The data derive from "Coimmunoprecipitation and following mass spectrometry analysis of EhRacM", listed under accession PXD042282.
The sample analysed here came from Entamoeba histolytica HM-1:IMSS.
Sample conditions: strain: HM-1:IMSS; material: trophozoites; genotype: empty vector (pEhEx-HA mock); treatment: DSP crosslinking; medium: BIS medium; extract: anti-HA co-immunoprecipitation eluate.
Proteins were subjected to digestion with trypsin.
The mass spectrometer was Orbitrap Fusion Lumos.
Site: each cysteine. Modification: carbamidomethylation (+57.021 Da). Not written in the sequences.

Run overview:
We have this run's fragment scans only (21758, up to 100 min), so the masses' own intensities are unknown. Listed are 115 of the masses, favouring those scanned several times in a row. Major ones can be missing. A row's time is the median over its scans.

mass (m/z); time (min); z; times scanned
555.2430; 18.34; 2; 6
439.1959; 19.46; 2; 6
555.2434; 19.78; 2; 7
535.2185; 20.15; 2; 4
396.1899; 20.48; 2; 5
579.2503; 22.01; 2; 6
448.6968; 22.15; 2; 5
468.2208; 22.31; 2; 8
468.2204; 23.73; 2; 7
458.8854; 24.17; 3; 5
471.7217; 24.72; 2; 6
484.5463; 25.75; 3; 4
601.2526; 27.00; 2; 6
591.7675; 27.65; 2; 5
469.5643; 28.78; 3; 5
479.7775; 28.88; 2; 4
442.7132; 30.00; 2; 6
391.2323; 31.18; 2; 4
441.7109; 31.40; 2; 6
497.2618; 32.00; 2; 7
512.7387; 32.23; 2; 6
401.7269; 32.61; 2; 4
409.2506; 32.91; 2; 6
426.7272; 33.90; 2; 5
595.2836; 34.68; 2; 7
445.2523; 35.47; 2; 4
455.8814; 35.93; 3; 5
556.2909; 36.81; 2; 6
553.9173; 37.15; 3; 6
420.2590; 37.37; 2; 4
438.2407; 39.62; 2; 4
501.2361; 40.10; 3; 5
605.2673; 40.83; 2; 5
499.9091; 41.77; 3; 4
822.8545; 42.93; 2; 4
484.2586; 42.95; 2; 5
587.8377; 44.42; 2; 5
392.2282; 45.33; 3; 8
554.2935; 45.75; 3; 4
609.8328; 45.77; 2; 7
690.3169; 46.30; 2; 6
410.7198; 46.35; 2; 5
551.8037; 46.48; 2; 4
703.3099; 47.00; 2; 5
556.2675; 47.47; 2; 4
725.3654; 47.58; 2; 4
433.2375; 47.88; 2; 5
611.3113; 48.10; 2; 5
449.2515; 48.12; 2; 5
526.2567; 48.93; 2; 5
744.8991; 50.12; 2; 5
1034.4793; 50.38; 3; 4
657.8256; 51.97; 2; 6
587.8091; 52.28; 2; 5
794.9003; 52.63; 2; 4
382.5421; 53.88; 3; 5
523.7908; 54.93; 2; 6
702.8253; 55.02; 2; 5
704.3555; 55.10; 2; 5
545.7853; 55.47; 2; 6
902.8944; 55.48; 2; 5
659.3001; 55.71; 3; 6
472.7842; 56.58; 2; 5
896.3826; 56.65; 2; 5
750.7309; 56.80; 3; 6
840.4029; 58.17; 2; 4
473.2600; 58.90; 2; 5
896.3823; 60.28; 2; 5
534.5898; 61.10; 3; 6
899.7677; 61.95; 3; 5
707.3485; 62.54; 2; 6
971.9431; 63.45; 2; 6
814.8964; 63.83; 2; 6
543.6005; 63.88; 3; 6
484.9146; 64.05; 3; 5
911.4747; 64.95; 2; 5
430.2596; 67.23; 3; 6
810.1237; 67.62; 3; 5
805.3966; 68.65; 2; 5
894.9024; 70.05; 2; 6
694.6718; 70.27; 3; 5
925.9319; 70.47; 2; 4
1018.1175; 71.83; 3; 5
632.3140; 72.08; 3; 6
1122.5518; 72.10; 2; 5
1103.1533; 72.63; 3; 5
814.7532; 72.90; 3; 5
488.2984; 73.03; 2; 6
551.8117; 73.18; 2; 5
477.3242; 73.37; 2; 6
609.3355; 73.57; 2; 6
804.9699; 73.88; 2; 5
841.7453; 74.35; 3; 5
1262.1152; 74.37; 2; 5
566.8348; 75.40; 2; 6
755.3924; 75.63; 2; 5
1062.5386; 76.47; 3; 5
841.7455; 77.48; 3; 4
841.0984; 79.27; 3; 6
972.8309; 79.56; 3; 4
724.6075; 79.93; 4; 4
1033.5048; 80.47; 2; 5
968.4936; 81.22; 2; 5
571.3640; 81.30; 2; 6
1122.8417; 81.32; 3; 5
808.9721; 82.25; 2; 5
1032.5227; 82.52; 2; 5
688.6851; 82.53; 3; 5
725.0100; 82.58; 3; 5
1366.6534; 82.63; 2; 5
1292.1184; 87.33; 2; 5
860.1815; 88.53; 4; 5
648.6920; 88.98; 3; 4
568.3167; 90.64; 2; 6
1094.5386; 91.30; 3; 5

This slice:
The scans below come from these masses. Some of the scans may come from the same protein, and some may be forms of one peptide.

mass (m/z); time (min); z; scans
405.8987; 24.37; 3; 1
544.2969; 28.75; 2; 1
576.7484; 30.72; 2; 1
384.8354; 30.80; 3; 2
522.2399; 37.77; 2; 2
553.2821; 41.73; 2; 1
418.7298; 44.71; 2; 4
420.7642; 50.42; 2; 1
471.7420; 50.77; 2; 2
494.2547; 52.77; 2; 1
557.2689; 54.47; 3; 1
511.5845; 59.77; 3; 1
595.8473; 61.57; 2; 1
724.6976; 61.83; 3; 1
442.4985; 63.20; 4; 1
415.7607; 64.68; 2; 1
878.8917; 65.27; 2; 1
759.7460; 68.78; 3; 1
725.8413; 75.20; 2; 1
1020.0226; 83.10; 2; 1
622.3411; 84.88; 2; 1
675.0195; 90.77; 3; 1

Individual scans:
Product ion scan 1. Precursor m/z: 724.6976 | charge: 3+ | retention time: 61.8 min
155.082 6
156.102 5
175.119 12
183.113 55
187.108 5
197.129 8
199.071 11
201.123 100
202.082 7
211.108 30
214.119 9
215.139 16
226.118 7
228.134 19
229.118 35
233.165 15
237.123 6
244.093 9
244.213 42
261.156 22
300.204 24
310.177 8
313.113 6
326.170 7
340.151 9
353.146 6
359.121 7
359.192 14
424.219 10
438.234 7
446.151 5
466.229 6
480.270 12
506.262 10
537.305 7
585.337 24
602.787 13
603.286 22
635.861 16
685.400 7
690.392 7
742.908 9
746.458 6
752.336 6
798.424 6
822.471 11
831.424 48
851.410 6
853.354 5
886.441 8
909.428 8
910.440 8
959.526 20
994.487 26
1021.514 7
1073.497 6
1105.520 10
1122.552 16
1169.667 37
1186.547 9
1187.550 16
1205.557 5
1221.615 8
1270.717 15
Matched peaks: 261.16 y2, 424.22 y3, 537.31 y4, 822.47 y7, 959.53 y8, 480.27 y8++, 1169.67 y10, 585.34 y10++, 1270.72 y11, 635.86 y11++, 685.40 y12++, 742.91 y13++, 229.12 b2, 310.18 y5-NH3++, 798.42 y14-H2O++, 211.11 b2-H2O, 340.15 b3-H2O, 201.12 a2, 187.11 int VS, 202.08 int SN, 244.09 int NE, 359.12 int NED, 446.15 int SNED
Shortlist:
* EVESNEDVTPLHVSVLYNK (very strong)

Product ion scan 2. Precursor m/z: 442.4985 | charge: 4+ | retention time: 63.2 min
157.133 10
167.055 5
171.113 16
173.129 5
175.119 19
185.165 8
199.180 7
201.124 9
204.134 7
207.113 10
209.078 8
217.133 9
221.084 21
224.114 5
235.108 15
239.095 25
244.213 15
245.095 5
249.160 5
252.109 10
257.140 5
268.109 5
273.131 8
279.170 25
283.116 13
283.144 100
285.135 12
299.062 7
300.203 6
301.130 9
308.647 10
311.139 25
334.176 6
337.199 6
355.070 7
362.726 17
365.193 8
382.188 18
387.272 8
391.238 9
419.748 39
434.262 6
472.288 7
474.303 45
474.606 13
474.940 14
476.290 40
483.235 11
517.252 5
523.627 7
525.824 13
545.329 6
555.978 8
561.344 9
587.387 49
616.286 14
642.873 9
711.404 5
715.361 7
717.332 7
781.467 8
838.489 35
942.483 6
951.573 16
Matched peaks: 175.12 y1, 387.27 y3, 474.30 y4, 587.39 y5, 362.73 y6++, 781.47 y7, 391.24 y7++, 838.49 y8, 419.75 y8++, 951.57 y9, 476.29 y9++, 525.82 y10++, 561.34 y11++, 642.87 y12++, 711.40 y13++, 474.61 y13+++, 523.63 y14+++, 555.98 y15+++, 483.24 b4, 717.33 b6, 171.11 a2, 173.13 int LS-CO, 201.12 int LS, 207.11 int YA-CO, 235.11 int YA, 252.11 int GGH, 257.14 int FH-CO, 285.14 int FH, 301.13 int HY, 334.18 int YAV, 365.19 int LGGH, 382.19 int PFH, 616.29 int PFHYA, 715.36 int PFHYAV, 474.94 y13+++ iso1
Shortlist:
* TPFHYAVLGGHLSLVR (very strong)

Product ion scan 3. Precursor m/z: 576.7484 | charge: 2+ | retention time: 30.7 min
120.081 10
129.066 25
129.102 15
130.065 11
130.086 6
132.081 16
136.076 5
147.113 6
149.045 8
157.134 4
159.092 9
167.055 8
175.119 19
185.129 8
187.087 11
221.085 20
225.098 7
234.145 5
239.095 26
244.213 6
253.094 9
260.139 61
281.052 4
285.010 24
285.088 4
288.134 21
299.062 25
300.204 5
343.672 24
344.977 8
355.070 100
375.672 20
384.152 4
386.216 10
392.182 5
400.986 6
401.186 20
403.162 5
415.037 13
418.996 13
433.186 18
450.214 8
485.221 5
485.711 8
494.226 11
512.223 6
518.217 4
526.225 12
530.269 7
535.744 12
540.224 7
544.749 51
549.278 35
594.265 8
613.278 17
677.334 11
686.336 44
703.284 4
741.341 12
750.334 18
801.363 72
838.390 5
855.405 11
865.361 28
Matched peaks: 175.12 y1, 450.21 y3, 613.28 y4, 750.33 y5, 375.67 y5++, 865.36 y6, 433.19 y6++, 526.23 y7++, 288.13 b2, 403.16 b3, 540.22 b4, 703.28 b5, 386.22 y3-CH4SO, 549.28 y4-CH4SO, 686.34 y5-CH4SO, 343.67 y5-CH4SO++, 801.36 y6-CH4SO, 401.19 y6-CH4SO++, 494.23 y7-CH4SO++, 260.14 a2, 512.22 a4, 544.75 parent-CH4SO++, 136.08 imm Y, 159.09 imm W
Shortlist:
* TWDHYQM(ox)R (very strong)

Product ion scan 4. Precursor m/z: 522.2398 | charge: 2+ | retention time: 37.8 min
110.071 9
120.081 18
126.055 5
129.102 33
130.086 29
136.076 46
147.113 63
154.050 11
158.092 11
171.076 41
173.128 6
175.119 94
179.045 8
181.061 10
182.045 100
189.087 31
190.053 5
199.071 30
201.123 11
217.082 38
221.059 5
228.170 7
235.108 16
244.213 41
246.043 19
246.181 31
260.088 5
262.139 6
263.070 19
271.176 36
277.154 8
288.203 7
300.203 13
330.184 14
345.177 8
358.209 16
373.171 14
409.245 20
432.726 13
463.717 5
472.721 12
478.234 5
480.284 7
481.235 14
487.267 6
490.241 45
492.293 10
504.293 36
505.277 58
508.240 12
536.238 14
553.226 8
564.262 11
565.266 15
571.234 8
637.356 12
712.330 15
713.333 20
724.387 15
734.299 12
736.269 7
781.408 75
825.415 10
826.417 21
Matched peaks: 147.11 y1, 246.18 y2, 409.25 y3, 637.36 y5, 724.39 y6, 781.41 y7, 263.07 b2, 129.10 y1-H2O, 130.09 y1-NH3, 228.17 y2-H2O, 199.07 b2-CH4SO, 571.23 b6-CH4SO, 734.30 b7-CH4SO, 490.24 parent-CH4SO++, 260.09 int GSD, 373.17 int GSDL, 136.08 imm Y
Shortlist:
* DM(ox)GSDLYVK (very strong)

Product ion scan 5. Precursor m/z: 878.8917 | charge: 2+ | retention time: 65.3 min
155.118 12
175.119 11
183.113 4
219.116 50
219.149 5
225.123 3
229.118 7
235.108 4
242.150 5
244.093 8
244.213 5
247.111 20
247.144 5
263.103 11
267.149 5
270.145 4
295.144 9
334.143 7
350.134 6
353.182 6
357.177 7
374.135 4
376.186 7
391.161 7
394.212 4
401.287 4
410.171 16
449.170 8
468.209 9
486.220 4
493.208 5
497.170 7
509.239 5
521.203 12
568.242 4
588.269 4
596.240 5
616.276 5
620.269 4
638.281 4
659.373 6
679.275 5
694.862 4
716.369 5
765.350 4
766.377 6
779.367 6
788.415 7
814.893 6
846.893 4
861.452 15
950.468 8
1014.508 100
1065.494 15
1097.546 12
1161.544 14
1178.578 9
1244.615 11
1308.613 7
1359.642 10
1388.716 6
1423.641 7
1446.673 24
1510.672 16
Matched peaks: 175.12 y1, 401.29 y3, 659.37 y5, 788.42 y6, 1014.51 y8, 1161.54 y9, 1308.61 y10, 1423.64 y11, 1510.67 y12, 247.11 b2, 334.14 b3, 449.17 b4, 596.24 b5, 1097.55 y9-CH4SO, 1244.62 y10-CH4SO, 1359.64 y11-CH4SO, 1446.67 y12-CH4SO, 183.11 b2-CH4SO, 270.15 b3-CH4SO, 679.28 b6-CH4SO, 219.12 a2, 568.24 a5, 846.89 parent-CH4SO++, 235.11 int DF-CO, 263.10 int DF, 350.13 int SDF, 374.14 int M(ox)PE, 497.17 int SDFM(ox), 521.20 int FM(ox)PE
Shortlist:
* M(ox)VSDFM(ox)PEEEELLR (very strong)

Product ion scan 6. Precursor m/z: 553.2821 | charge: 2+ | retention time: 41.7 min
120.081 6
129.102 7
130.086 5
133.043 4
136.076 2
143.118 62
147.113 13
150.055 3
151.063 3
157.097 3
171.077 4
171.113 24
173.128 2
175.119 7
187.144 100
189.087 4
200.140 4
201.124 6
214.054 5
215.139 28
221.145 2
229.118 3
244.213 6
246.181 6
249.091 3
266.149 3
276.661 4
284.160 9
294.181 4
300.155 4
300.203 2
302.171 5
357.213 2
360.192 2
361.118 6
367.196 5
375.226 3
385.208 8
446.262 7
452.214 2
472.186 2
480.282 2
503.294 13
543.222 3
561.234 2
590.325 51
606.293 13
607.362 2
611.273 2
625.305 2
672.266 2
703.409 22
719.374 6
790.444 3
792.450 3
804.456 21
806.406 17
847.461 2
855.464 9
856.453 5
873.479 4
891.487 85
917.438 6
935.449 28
Matched peaks: 147.11 y1, 246.18 y2, 375.23 y3, 446.26 y4, 606.29 y5, 719.37 y6, 360.19 y6++, 806.41 y7, 935.45 y8, 171.11 b2, 300.16 b3, 129.10 y1-H2O, 130.09 y1-NH3, 357.21 y3-H2O, 917.44 y8-H2O, 143.12 a2, 361.12 int CAE, 133.04 imm C(cam)
Shortlist:
* AVESLCAEVK (very strong)

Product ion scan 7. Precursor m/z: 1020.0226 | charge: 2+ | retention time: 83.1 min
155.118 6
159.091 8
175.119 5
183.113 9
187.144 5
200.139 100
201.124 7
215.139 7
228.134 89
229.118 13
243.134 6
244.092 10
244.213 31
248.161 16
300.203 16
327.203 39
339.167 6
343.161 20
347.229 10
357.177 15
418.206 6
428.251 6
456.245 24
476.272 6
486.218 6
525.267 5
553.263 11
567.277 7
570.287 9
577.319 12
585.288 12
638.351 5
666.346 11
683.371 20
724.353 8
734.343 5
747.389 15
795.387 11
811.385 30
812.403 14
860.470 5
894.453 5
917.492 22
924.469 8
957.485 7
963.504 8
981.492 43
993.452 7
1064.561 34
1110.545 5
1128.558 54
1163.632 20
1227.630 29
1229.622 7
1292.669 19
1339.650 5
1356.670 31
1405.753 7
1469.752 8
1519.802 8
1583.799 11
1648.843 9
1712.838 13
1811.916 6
Matched peaks: 248.16 y2, 347.23 y3, 476.27 y4, 577.32 y5, 724.35 y6, 811.39 y7, 924.47 y8, 981.49 y9, 1128.56 y10, 1227.63 y11, 1356.67 y12, 1469.75 y13, 1583.80 y14, 1712.84 y15, 1811.92 y16, 228.13 b2, 327.20 b3, 456.25 b4, 570.29 b5, 683.37 b6, 747.39 y7-CH4SO, 860.47 y8-CH4SO, 917.49 y9-CH4SO, 1064.56 y10-CH4SO, 1110.55 y10-H2O, 1163.63 y11-CH4SO, 1292.67 y12-CH4SO, 1339.65 y12-NH3, 1405.75 y13-CH4SO, 1519.80 y14-CH4SO, 1648.84 y15-CH4SO, 553.26 b5-NH3, 666.35 b6-NH3, 795.39 b7-NH3, 894.45 b8-NH3, 200.14 a2, 428.25 a4, 183.11 int LS-H2O, 201.12 int LS, 215.14 int LE-CO, 229.12 int VE, 243.13 int LE, 244.09 int EN, 339.17 int ENL-H2O, 343.16 int VEN, 357.18 int ENL, 486.22 int ENLE
Shortlist:
* NIVENLEVFGLSM(ox)TEVTK (very strong)

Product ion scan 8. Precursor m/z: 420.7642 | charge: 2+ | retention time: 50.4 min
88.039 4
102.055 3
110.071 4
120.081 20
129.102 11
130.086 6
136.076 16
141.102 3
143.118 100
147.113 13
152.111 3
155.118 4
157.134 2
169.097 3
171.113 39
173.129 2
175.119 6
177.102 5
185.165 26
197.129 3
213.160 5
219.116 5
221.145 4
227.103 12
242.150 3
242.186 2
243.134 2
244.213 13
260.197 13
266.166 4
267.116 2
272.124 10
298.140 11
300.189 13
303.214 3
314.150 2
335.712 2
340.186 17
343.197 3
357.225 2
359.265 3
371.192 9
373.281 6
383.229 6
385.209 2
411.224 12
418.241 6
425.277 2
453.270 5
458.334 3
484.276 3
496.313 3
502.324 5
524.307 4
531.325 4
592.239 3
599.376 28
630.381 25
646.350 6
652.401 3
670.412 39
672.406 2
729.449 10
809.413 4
Matched peaks: 147.11 y1, 260.20 y2, 373.28 y3, 502.32 y4, 599.38 y5, 300.19 y5++, 670.41 y6, 335.71 y6++, 171.11 b2, 242.15 b3, 129.10 y1-H2O, 130.09 y1-NH3, 242.19 y2-H2O, 652.40 y6-H2O, 143.12 a2, 141.10 int AP-CO, 169.10 int AP, 227.10 int PE, 243.13 int EI, 298.14 int APE, 340.19 int PEI, 411.22 int IAPE, 453.27 int PEII, 102.06 imm E
Shortlist:
* GIAPEIIK (very strong)
Probably co-isolated: M(ox)VGFYDLDRK/3 at m/z 420.54, with 303.21 y2, 418.24 y3, 531.33 y4, 646.35 y5, 809.41 y6

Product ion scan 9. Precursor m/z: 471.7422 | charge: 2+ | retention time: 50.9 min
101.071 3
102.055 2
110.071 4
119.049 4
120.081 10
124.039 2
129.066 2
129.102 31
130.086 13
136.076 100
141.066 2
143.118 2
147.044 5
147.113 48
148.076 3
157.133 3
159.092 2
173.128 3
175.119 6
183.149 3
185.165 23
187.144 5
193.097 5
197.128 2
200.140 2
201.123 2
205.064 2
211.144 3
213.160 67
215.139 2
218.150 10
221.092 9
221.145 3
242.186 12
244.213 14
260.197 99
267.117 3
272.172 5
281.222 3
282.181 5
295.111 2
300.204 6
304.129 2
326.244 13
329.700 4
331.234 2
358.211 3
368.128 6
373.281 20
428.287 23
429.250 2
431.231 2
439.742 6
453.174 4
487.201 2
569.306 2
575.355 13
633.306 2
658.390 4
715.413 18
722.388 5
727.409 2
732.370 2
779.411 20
Matched peaks: 147.11 y1, 218.15 y2, 331.23 y3, 428.29 y4, 575.36 y5, 722.39 y6, 779.41 y7, 221.09 b2, 368.13 b3, 129.10 y1-H2O, 130.09 y1-NH3, 200.14 y2-H2O, 201.12 y2-NH3, 658.39 y6-CH4SO, 715.41 y7-CH4SO, 304.13 b3-CH4SO, 732.37 b7-CH4SO, 193.10 a2, 439.74 parent-CH4SO++, 282.18 int PLA, 358.21 int FPL, 429.25 int FPLA, 120.08 imm F, 136.08 imm Y
Shortlist:
* YGM(ox)FPLAK (very strong)

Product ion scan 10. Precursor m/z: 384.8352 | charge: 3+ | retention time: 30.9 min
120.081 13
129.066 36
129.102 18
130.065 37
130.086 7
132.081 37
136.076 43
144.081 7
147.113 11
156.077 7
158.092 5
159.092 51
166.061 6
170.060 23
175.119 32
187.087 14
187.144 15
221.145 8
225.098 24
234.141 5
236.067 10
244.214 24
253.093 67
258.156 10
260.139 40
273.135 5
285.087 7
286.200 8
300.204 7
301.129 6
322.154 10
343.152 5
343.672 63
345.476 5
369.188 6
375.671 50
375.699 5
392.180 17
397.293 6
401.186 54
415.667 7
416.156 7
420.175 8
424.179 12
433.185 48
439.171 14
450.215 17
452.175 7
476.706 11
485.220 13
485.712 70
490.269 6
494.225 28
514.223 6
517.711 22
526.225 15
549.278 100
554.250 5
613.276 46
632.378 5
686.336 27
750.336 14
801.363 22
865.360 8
The same neutral mass as scan 3, in a different charge state and at about the same time. The peaks in common include scan 3's y1, y3, y4, y5, y5++, y6, y6++ and y7++.
Matched peaks: 175.12 y1, 322.15 y2, 450.22 y3, 613.28 y4, 750.34 y5, 375.67 y5++, 865.36 y6, 433.19 y6++, 526.23 y7++, 158.09 y1-NH3, 258.16 y2-CH4SO, 549.28 y4-CH4SO, 686.34 y5-CH4SO, 343.67 y5-CH4SO++, 801.36 y6-CH4SO, 401.19 y6-CH4SO++, 424.18 y6-H2O++, 494.23 y7-CH4SO++, 517.71 y7-NH3++, 260.14 a2, 416.16 int DHY, 439.17 int WDH, 136.08 imm Y, 159.09 imm W
Shortlist:
* TWDHYQM(ox)R (very strong)

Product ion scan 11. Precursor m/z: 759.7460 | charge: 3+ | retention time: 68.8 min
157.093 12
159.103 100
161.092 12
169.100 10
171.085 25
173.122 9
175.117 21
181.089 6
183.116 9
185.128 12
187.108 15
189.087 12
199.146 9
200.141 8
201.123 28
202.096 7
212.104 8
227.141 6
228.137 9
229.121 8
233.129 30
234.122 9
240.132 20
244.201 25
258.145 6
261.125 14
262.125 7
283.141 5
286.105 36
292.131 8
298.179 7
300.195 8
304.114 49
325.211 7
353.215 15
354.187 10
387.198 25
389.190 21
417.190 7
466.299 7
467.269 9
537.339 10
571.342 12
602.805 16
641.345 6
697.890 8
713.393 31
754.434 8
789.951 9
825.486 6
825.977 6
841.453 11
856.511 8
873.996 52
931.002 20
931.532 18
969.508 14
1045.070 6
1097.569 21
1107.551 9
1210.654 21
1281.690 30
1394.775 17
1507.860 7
Matched peaks: 175.12 y1, 387.20 y3, 713.39 y6, 841.45 y7, 969.51 y8, 1097.57 y9, 1210.65 y10, 1281.69 y11, 641.35 y11++, 1394.78 y12, 697.89 y12++, 1507.86 y13, 754.43 y13++, 789.95 y14++, 874.00 y16++, 1045.07 y19++, 189.09 b2, 304.11 b3, 286.11 b3-H2O, 161.09 a2, 185.13 int AL, 212.10 int NP, 240.13 int PAA, 283.14 int NPA, 353.22 int PAAL, 466.30 int PAALL, 537.34 int PAALLA
Shortlist:
* STDINPAALLALQQQPTKPDR (very strong)

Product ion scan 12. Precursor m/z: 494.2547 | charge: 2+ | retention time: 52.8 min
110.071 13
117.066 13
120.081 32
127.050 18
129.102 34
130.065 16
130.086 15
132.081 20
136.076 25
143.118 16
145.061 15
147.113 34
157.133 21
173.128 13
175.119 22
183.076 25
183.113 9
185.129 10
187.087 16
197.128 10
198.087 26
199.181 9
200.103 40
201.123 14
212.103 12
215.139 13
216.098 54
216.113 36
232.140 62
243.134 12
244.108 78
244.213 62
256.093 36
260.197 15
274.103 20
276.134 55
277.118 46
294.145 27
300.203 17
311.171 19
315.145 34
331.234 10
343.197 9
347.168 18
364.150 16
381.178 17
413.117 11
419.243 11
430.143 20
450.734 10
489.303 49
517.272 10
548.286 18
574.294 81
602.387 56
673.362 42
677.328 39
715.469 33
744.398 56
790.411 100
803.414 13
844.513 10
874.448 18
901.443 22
Matched peaks: 175.12 y1, 232.14 y2, 347.17 y3, 517.27 y5, 574.29 y6, 673.36 y7, 744.40 y8, 244.11 b2, 315.15 b3, 216.11 a2
Shortlist:
* GWAVGGIN(deam)GR (very strong)

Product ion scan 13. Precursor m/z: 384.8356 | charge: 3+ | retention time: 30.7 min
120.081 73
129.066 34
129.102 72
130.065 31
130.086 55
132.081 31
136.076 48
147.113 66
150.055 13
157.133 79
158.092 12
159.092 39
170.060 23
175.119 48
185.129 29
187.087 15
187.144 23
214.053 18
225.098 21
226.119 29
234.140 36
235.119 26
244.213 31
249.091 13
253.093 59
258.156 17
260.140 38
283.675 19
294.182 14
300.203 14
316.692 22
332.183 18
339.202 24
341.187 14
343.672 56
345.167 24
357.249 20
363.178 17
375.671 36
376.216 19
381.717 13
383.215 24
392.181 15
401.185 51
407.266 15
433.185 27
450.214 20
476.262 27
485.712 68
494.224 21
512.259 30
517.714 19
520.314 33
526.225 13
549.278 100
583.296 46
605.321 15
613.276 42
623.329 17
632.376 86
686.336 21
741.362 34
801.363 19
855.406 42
Same precursor as scan 10 and at about the same time. Shared peaks include scan 10's y1, y3, y4, y5++, y6++ and y7++.
Matched peaks: 175.12 y1, 450.21 y3, 613.28 y4, 375.67 y5++, 433.19 y6++, 526.23 y7++, 158.09 y1-NH3, 258.16 y2-CH4SO, 549.28 y4-CH4SO, 686.34 y5-CH4SO, 343.67 y5-CH4SO++, 801.36 y6-CH4SO, 401.19 y6-CH4SO++, 494.22 y7-CH4SO++, 517.71 y7-NH3++, 260.14 a2, 136.08 imm Y, 159.09 imm W
Shortlist:
* TWDHYQM(ox)R (very strong)
Probably co-isolated: LAINGTAEAHR/3 at m/z 384.88, with 185.13 b2, 383.22 y3, 512.26 y4, 583.30 y5, 741.36 y7, 855.41 y8

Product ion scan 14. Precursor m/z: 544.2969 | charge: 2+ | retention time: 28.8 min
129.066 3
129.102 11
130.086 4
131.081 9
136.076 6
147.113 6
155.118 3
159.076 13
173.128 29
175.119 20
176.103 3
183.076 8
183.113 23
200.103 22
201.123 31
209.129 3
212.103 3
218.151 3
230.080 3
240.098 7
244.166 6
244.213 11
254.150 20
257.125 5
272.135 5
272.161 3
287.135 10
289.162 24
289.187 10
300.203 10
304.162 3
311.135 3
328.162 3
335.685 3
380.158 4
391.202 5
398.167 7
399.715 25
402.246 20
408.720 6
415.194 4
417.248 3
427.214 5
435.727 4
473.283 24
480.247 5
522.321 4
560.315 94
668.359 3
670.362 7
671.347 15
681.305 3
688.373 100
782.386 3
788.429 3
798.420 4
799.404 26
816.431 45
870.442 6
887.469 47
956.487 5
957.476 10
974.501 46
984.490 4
Matched peaks: 175.12 y1, 289.16 y2, 402.25 y3, 473.28 y4, 560.32 y5, 688.37 y6, 816.43 y7, 408.72 y7++, 887.47 y8, 974.50 y9, 201.12 b2, 272.16 b3, 272.14 y2-NH3, 670.36 y6-H2O, 671.35 y6-NH3, 335.69 y6-H2O++, 798.42 y7-H2O, 799.40 y7-NH3, 399.72 y7-H2O++, 870.44 y8-NH3, 435.73 y8-NH3++, 956.49 y9-H2O, 957.48 y9-NH3, 183.11 b2-H2O, 254.15 b3-H2O, 173.13 a2, 244.17 a3, 131.08 int SA-CO, 159.08 int SA, 200.10 int AQ, 257.13 int QQ, 287.14 int SAQ, 328.16 int AQQ, 415.19 int SAQQ
Shortlist:
* LSAQQSAINR (very strong)

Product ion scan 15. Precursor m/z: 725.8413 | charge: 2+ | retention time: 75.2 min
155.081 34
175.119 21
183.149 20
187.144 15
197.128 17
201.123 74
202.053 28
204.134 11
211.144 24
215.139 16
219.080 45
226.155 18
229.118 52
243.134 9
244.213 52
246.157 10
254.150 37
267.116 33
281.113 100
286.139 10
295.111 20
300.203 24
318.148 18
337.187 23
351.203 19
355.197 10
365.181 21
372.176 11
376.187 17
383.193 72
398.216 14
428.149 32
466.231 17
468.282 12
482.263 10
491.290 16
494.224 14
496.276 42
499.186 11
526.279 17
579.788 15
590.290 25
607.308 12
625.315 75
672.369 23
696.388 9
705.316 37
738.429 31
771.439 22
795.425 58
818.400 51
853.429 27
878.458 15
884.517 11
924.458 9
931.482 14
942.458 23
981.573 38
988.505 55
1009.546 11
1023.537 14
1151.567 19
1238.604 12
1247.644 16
Matched peaks: 281.11 y2, 428.15 y3, 499.19 y4, 229.12 b2, 383.19 b4, 482.26 b5, 853.43 b8, 1023.54 b10, 365.18 b4-H2O, 201.12 a2, 355.20 a4, 254.15 int PGV, 286.14 int GVE, 318.15 int VAM(ox), 372.18 int ELE, 496.28 int PGVEL, 625.32 int PGVELE
Shortlist:
* VEPGVELEVAM(ox)FD (very strong)
Probably co-isolated: HFGALVLTTSYGILDNTEAR/3 at m/z 726.71, with 175.12 y1, 246.16 y2, 526.28 b5, 590.29 y5, 705.32 y6, 738.43 b7, 818.40 y7, 931.48 y8, 988.51 y9, 1151.57 y10, 1238.60 y11, 1247.64 b12

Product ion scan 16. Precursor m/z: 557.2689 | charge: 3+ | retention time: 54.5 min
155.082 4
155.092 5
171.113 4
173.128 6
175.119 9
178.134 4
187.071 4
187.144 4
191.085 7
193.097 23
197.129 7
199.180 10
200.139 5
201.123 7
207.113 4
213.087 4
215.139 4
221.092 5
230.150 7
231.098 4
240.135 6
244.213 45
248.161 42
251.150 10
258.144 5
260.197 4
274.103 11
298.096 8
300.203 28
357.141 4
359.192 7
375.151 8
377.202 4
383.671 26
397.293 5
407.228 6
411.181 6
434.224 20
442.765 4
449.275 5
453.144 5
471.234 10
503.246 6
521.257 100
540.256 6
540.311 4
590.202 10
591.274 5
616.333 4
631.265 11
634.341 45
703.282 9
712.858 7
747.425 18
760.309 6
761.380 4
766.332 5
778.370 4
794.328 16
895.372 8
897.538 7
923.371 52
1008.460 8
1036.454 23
Matched peaks: 248.16 y2, 377.20 y3, 434.22 y4, 521.26 y5, 634.34 y6, 747.43 y7, 221.09 b2, 471.23 b4, 631.27 b5, 794.33 b6, 923.37 b7, 1036.45 b8, 230.15 y2-H2O, 359.19 y3-H2O, 503.25 y5-H2O, 616.33 y6-H2O, 591.27 y10-H2O++, 193.10 a2, 766.33 a6, 895.37 a7, 1008.46 a8, 173.13 int IS-CO, 187.07 int GE, 201.12 int IS, 213.09 int ET-H2O, 231.10 int ET, 240.14 int ISG-H2O, 251.15 int IH, 258.14 int ISG, 274.10 int SGE, 298.10 int HC, 375.15 int SGET, 411.18 int IHC, 453.14 int CYE, 590.20 int HCYE
Shortlist:
* GYIHCYELISGETK (very strong)

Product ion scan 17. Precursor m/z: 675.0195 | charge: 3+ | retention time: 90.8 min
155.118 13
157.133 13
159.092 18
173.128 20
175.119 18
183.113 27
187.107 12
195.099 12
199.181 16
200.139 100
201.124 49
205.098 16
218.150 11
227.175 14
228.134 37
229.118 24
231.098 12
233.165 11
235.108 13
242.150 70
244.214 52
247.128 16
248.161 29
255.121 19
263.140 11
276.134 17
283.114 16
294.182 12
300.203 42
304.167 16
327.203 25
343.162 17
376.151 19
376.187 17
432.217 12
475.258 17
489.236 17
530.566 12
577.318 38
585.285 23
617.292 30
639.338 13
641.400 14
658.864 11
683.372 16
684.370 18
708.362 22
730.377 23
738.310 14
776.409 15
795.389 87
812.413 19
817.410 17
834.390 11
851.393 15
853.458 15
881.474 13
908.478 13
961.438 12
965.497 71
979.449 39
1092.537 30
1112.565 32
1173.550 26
Relative to scan 7, the neutral mass is about 15.99 Da lighter. The peaks in common include that scan's b2, b3, b6, y2 and y5. Shifted by that mass: that scan's y6 to 708.36, y7 to 795.39, y8 to 908.48, y9 to 965.50, y10 to 1112.57.
Matched peaks: 248.16 y2, 577.32 y5, 708.36 y6, 795.39 y7, 908.48 y8, 965.50 y9, 1112.57 y10, 228.13 b2, 327.20 b3, 683.37 b6, 812.41 b7, 200.14 a2, 304.17 int VFG, 343.16 int VEN, 376.19 int EVF
Shortlist:
* NIVENLEVFGLSMTEVTK (very strong)

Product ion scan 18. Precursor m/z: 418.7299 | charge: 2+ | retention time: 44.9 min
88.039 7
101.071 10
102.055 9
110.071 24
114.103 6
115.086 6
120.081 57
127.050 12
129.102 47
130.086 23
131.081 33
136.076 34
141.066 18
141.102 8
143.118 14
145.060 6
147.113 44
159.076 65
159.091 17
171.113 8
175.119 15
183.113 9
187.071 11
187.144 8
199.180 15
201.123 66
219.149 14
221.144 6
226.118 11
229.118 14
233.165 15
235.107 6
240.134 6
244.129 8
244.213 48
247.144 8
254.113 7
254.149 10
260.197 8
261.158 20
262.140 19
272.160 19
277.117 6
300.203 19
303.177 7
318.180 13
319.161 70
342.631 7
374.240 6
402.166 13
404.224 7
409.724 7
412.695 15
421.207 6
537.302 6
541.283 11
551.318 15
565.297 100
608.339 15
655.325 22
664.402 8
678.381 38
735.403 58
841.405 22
Matched peaks: 147.11 y1, 262.14 y2, 319.16 y3, 565.30 y5, 678.38 y6, 735.40 y7, 159.08 b2, 272.16 b3, 129.10 y1-H2O, 130.09 y1-NH3, 244.13 y2-H2O, 141.07 b2-H2O, 254.15 b3-H2O, 131.08 a2, 409.72 parent-H2O++, 143.12 int GL-CO, 171.11 int GL, 219.15 int FV-CO, 233.17 int LF-CO, 247.14 int FV, 261.16 int LF, 318.18 int GLF, 88.04 imm D, 120.08 imm F
Shortlist:
* TGLFVGDK (very strong)

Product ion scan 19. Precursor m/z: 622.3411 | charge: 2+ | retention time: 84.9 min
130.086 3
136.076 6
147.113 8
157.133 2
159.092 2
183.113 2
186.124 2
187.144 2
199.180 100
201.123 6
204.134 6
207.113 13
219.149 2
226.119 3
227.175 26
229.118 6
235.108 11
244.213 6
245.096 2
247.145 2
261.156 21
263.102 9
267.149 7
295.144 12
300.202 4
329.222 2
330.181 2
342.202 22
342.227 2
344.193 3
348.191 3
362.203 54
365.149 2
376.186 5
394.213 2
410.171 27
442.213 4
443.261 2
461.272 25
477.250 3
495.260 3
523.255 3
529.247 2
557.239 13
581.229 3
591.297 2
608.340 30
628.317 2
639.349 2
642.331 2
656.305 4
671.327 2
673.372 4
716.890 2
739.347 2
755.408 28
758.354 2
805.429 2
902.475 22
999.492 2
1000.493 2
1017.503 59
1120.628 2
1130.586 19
Matched peaks: 147.11 y1, 204.13 y2, 261.16 y3, 362.20 y4, 461.27 y5, 608.34 y6, 755.41 y7, 902.48 y8, 1017.50 y9, 1130.59 y10, 227.18 b2, 342.20 b3, 130.09 y1-NH3, 186.12 y2-H2O, 344.19 y4-H2O, 443.26 y5-H2O, 999.49 y9-H2O, 199.18 a2, 183.11 int VT-H2O, 201.12 int VT, 219.15 int FV-CO, 229.12 int LD, 235.11 int DF-CO, 247.15 int FV, 263.10 int DF, 267.15 int FF-CO, 295.14 int FF, 330.18 int FVT-H2O, 348.19 int FVT, 376.19 int LDF, 394.21 int FFV, 410.17 int DFF, 442.21 int FFF, 495.26 int FFVT, 523.26 int LDFF, 557.24 int DFFF, 1000.49 y9-H2O iso1
Shortlist:
* ILDFFFVTGGK (very strong)

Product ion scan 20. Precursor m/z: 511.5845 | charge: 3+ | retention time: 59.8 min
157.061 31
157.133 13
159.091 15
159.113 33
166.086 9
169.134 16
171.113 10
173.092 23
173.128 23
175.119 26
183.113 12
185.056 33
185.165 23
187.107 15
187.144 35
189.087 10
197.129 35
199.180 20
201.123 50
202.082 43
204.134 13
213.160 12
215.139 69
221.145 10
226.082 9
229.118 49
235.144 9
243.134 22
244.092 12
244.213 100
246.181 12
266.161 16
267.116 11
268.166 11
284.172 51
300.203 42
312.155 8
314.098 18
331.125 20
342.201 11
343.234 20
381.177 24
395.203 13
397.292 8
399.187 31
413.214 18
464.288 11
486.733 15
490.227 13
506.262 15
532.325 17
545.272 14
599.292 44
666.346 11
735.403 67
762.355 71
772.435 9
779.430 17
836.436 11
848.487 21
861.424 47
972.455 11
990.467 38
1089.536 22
Matched peaks: 284.17 y2, 413.21 y3, 599.29 y4, 762.36 y5, 861.42 y6, 990.47 y7, 1089.54 y8, 545.27 y8++, 202.08 b2, 331.13 b3, 266.16 y2-H2O, 395.20 y3-H2O, 972.46 y7-H2O, 486.73 y7-H2O++, 185.06 b2-NH3, 314.10 b3-NH3, 342.20 int EIV, 159.09 imm W
Shortlist:
* SNEIVEVYWEHK (very strong)

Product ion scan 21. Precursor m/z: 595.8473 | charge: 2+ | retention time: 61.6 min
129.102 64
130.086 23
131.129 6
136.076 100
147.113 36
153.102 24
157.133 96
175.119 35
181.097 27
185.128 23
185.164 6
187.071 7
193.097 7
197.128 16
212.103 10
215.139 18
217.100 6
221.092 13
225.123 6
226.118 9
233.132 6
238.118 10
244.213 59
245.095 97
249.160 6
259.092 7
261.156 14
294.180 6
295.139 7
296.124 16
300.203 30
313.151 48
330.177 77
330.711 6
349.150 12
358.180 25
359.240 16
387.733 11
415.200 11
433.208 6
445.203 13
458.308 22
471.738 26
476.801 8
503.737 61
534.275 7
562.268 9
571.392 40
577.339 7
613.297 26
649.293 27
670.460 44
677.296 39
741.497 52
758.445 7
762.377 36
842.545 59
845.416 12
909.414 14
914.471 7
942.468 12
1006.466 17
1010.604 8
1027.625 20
Matched peaks: 175.12 y1, 359.24 y3, 458.31 y4, 571.39 y5, 670.46 y6, 741.50 y7, 842.55 y8, 1027.63 y10, 221.09 b2, 349.15 b3, 476.80 y9-H2O++, 1010.60 y10-NH3, 193.10 a2, 136.08 imm Y
Shortlist:
* YGQTAVLVALR (very strong)

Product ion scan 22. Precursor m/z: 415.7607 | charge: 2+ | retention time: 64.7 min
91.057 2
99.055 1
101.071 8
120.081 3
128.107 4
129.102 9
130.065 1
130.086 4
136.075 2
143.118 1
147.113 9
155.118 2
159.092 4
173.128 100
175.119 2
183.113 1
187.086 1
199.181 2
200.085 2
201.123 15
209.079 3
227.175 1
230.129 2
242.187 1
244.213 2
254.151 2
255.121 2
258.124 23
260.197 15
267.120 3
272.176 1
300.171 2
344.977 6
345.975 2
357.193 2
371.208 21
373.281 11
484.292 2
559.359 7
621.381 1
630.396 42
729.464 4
Matched peaks: 147.11 y1, 260.20 y2, 373.28 y3, 559.36 y4, 630.40 y5, 729.46 y6, 201.12 b2, 129.10 y1-H2O, 130.09 y1-NH3, 242.19 y2-H2O, 183.11 b2-H2O, 254.15 b3-H2O, 173.13 a2, 199.18 int LL-CO, 227.18 int LL, 230.13 int AW-CO, 258.12 int AW, 272.18 int WL-CO, 300.17 int WL, 357.19 int VAW, 371.21 int AWL, 484.29 int AWLL, 159.09 imm W
Shortlist:
* TVAWLLK (very strong)

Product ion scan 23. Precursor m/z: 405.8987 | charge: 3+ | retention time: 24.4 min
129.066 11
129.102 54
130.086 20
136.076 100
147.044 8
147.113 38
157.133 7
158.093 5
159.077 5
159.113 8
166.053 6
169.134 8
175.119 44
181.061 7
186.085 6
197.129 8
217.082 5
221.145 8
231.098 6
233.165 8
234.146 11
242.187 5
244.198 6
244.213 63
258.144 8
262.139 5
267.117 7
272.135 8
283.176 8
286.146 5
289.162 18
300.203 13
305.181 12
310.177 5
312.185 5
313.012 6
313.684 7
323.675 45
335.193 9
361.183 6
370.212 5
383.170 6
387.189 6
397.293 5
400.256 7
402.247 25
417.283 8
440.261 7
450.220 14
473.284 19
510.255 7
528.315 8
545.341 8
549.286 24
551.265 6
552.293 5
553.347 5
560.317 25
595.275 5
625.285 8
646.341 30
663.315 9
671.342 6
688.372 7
Against scan 14, this peptide measures about 128.10 Da heavier. The peaks in common include scan 14's y1, y2, y3, y4, y5 and y6. Shifted by that mass: that scan's b3 to 400.26 (b4 here).
Matched peaks: 175.12 y1, 289.16 y2, 402.25 y3, 473.28 y4, 560.32 y5, 688.37 y6, 242.19 b2, 400.26 b4, 528.32 b5, 158.09 y1-NH3, 272.14 y2-NH3, 671.34 y6-NH3
Shortlist:
* KLSAQQSAINR (very strong)

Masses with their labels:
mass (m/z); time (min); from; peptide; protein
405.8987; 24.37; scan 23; KLSAQQSAINR; Ankyrin repeat protein, putative (C4LW73)
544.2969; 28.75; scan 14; LSAQQSAINR; Ankyrin repeat protein, putative (C4LW73)
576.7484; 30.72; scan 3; TWDHYQM(ox)R; Small ribosomal subunit protein uS10 (C4M5V7)
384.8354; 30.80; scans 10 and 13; TWDHYQM(ox)R; Small ribosomal subunit protein uS10 (C4M5V7)
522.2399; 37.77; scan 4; DM(ox)GSDLYVK; Ankyrin repeat protein, putative (C4LW73)
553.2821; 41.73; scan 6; AVESLCAEVK; Small ribosomal subunit protein uS10 (C4M5V7)
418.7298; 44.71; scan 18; TGLFVGDK; Ankyrin repeat protein, putative (C4LW73)
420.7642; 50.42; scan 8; GIAPEIIK; Ankyrin repeat protein, putative (C4LW73)
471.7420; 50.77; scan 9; YGM(ox)FPLAK; Ankyrin repeat protein, putative (C4LW73)
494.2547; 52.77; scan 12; GWAVGGIN(deam)GR; Ankyrin repeat protein, putative (C4LW73)
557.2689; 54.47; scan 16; GYIHCYELISGETK; Ankyrin repeat protein, putative (C4LW73)
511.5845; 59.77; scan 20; SNEIVEVYWEHK; Ankyrin repeat protein, putative (C4LW73)
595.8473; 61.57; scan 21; YGQTAVLVALR; Ankyrin repeat protein, putative (C4LW73)
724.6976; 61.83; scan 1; EVESNEDVTPLHVSVLYNK; Ankyrin repeat protein, putative (C4LW73)
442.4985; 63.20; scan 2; TPFHYAVLGGHLSLVR; Ankyrin repeat protein, putative (C4LW73)
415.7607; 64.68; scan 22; TVAWLLK; Ankyrin repeat protein, putative (C4LW73)
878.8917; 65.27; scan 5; M(ox)VSDFM(ox)PEEEELLR; Ankyrin repeat protein, putative (C4LW73)
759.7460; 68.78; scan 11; STDINPAALLALQQQPTKPDR; Ankyrin repeat protein, putative (C4LW73)
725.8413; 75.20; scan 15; VEPGVELEVAM(ox)FD; Small ribosomal subunit protein uS10 (C4M5V7)
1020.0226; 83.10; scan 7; NIVENLEVFGLSM(ox)TEVTK; Ankyrin repeat protein, putative (C4LW73)
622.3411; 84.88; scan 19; ILDFFFVTGGK; Ankyrin repeat protein, putative (C4LW73)
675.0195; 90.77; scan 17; NIVENLEVFGLSMTEVTK; Ankyrin repeat protein, putative (C4LW73)

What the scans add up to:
- Scans 1, 2, 4, 5, 7, 8, 9, 11, 12, 14, 16, 17, 18, 19, 20, 21, 22 and 23: 17 peptides of Ankyrin repeat protein, putative (EHI_155190, C4LW73). These scans cover residues 26-44, 98-108, 188-194, 288-298, 329-337, 396-403, 423-440, 444-459, 467-474, 543-567, 576-589, 592-603, 605-622 and 674-694 of its 708 residues.
- Scans 3, 6, 10, 13 and 15: 3 peptides of Small ribosomal subunit protein uS10 (EHI_026410, C4M5V7). These scans cover residues 31-40, 76-83 and 106-118 of its 118 residues.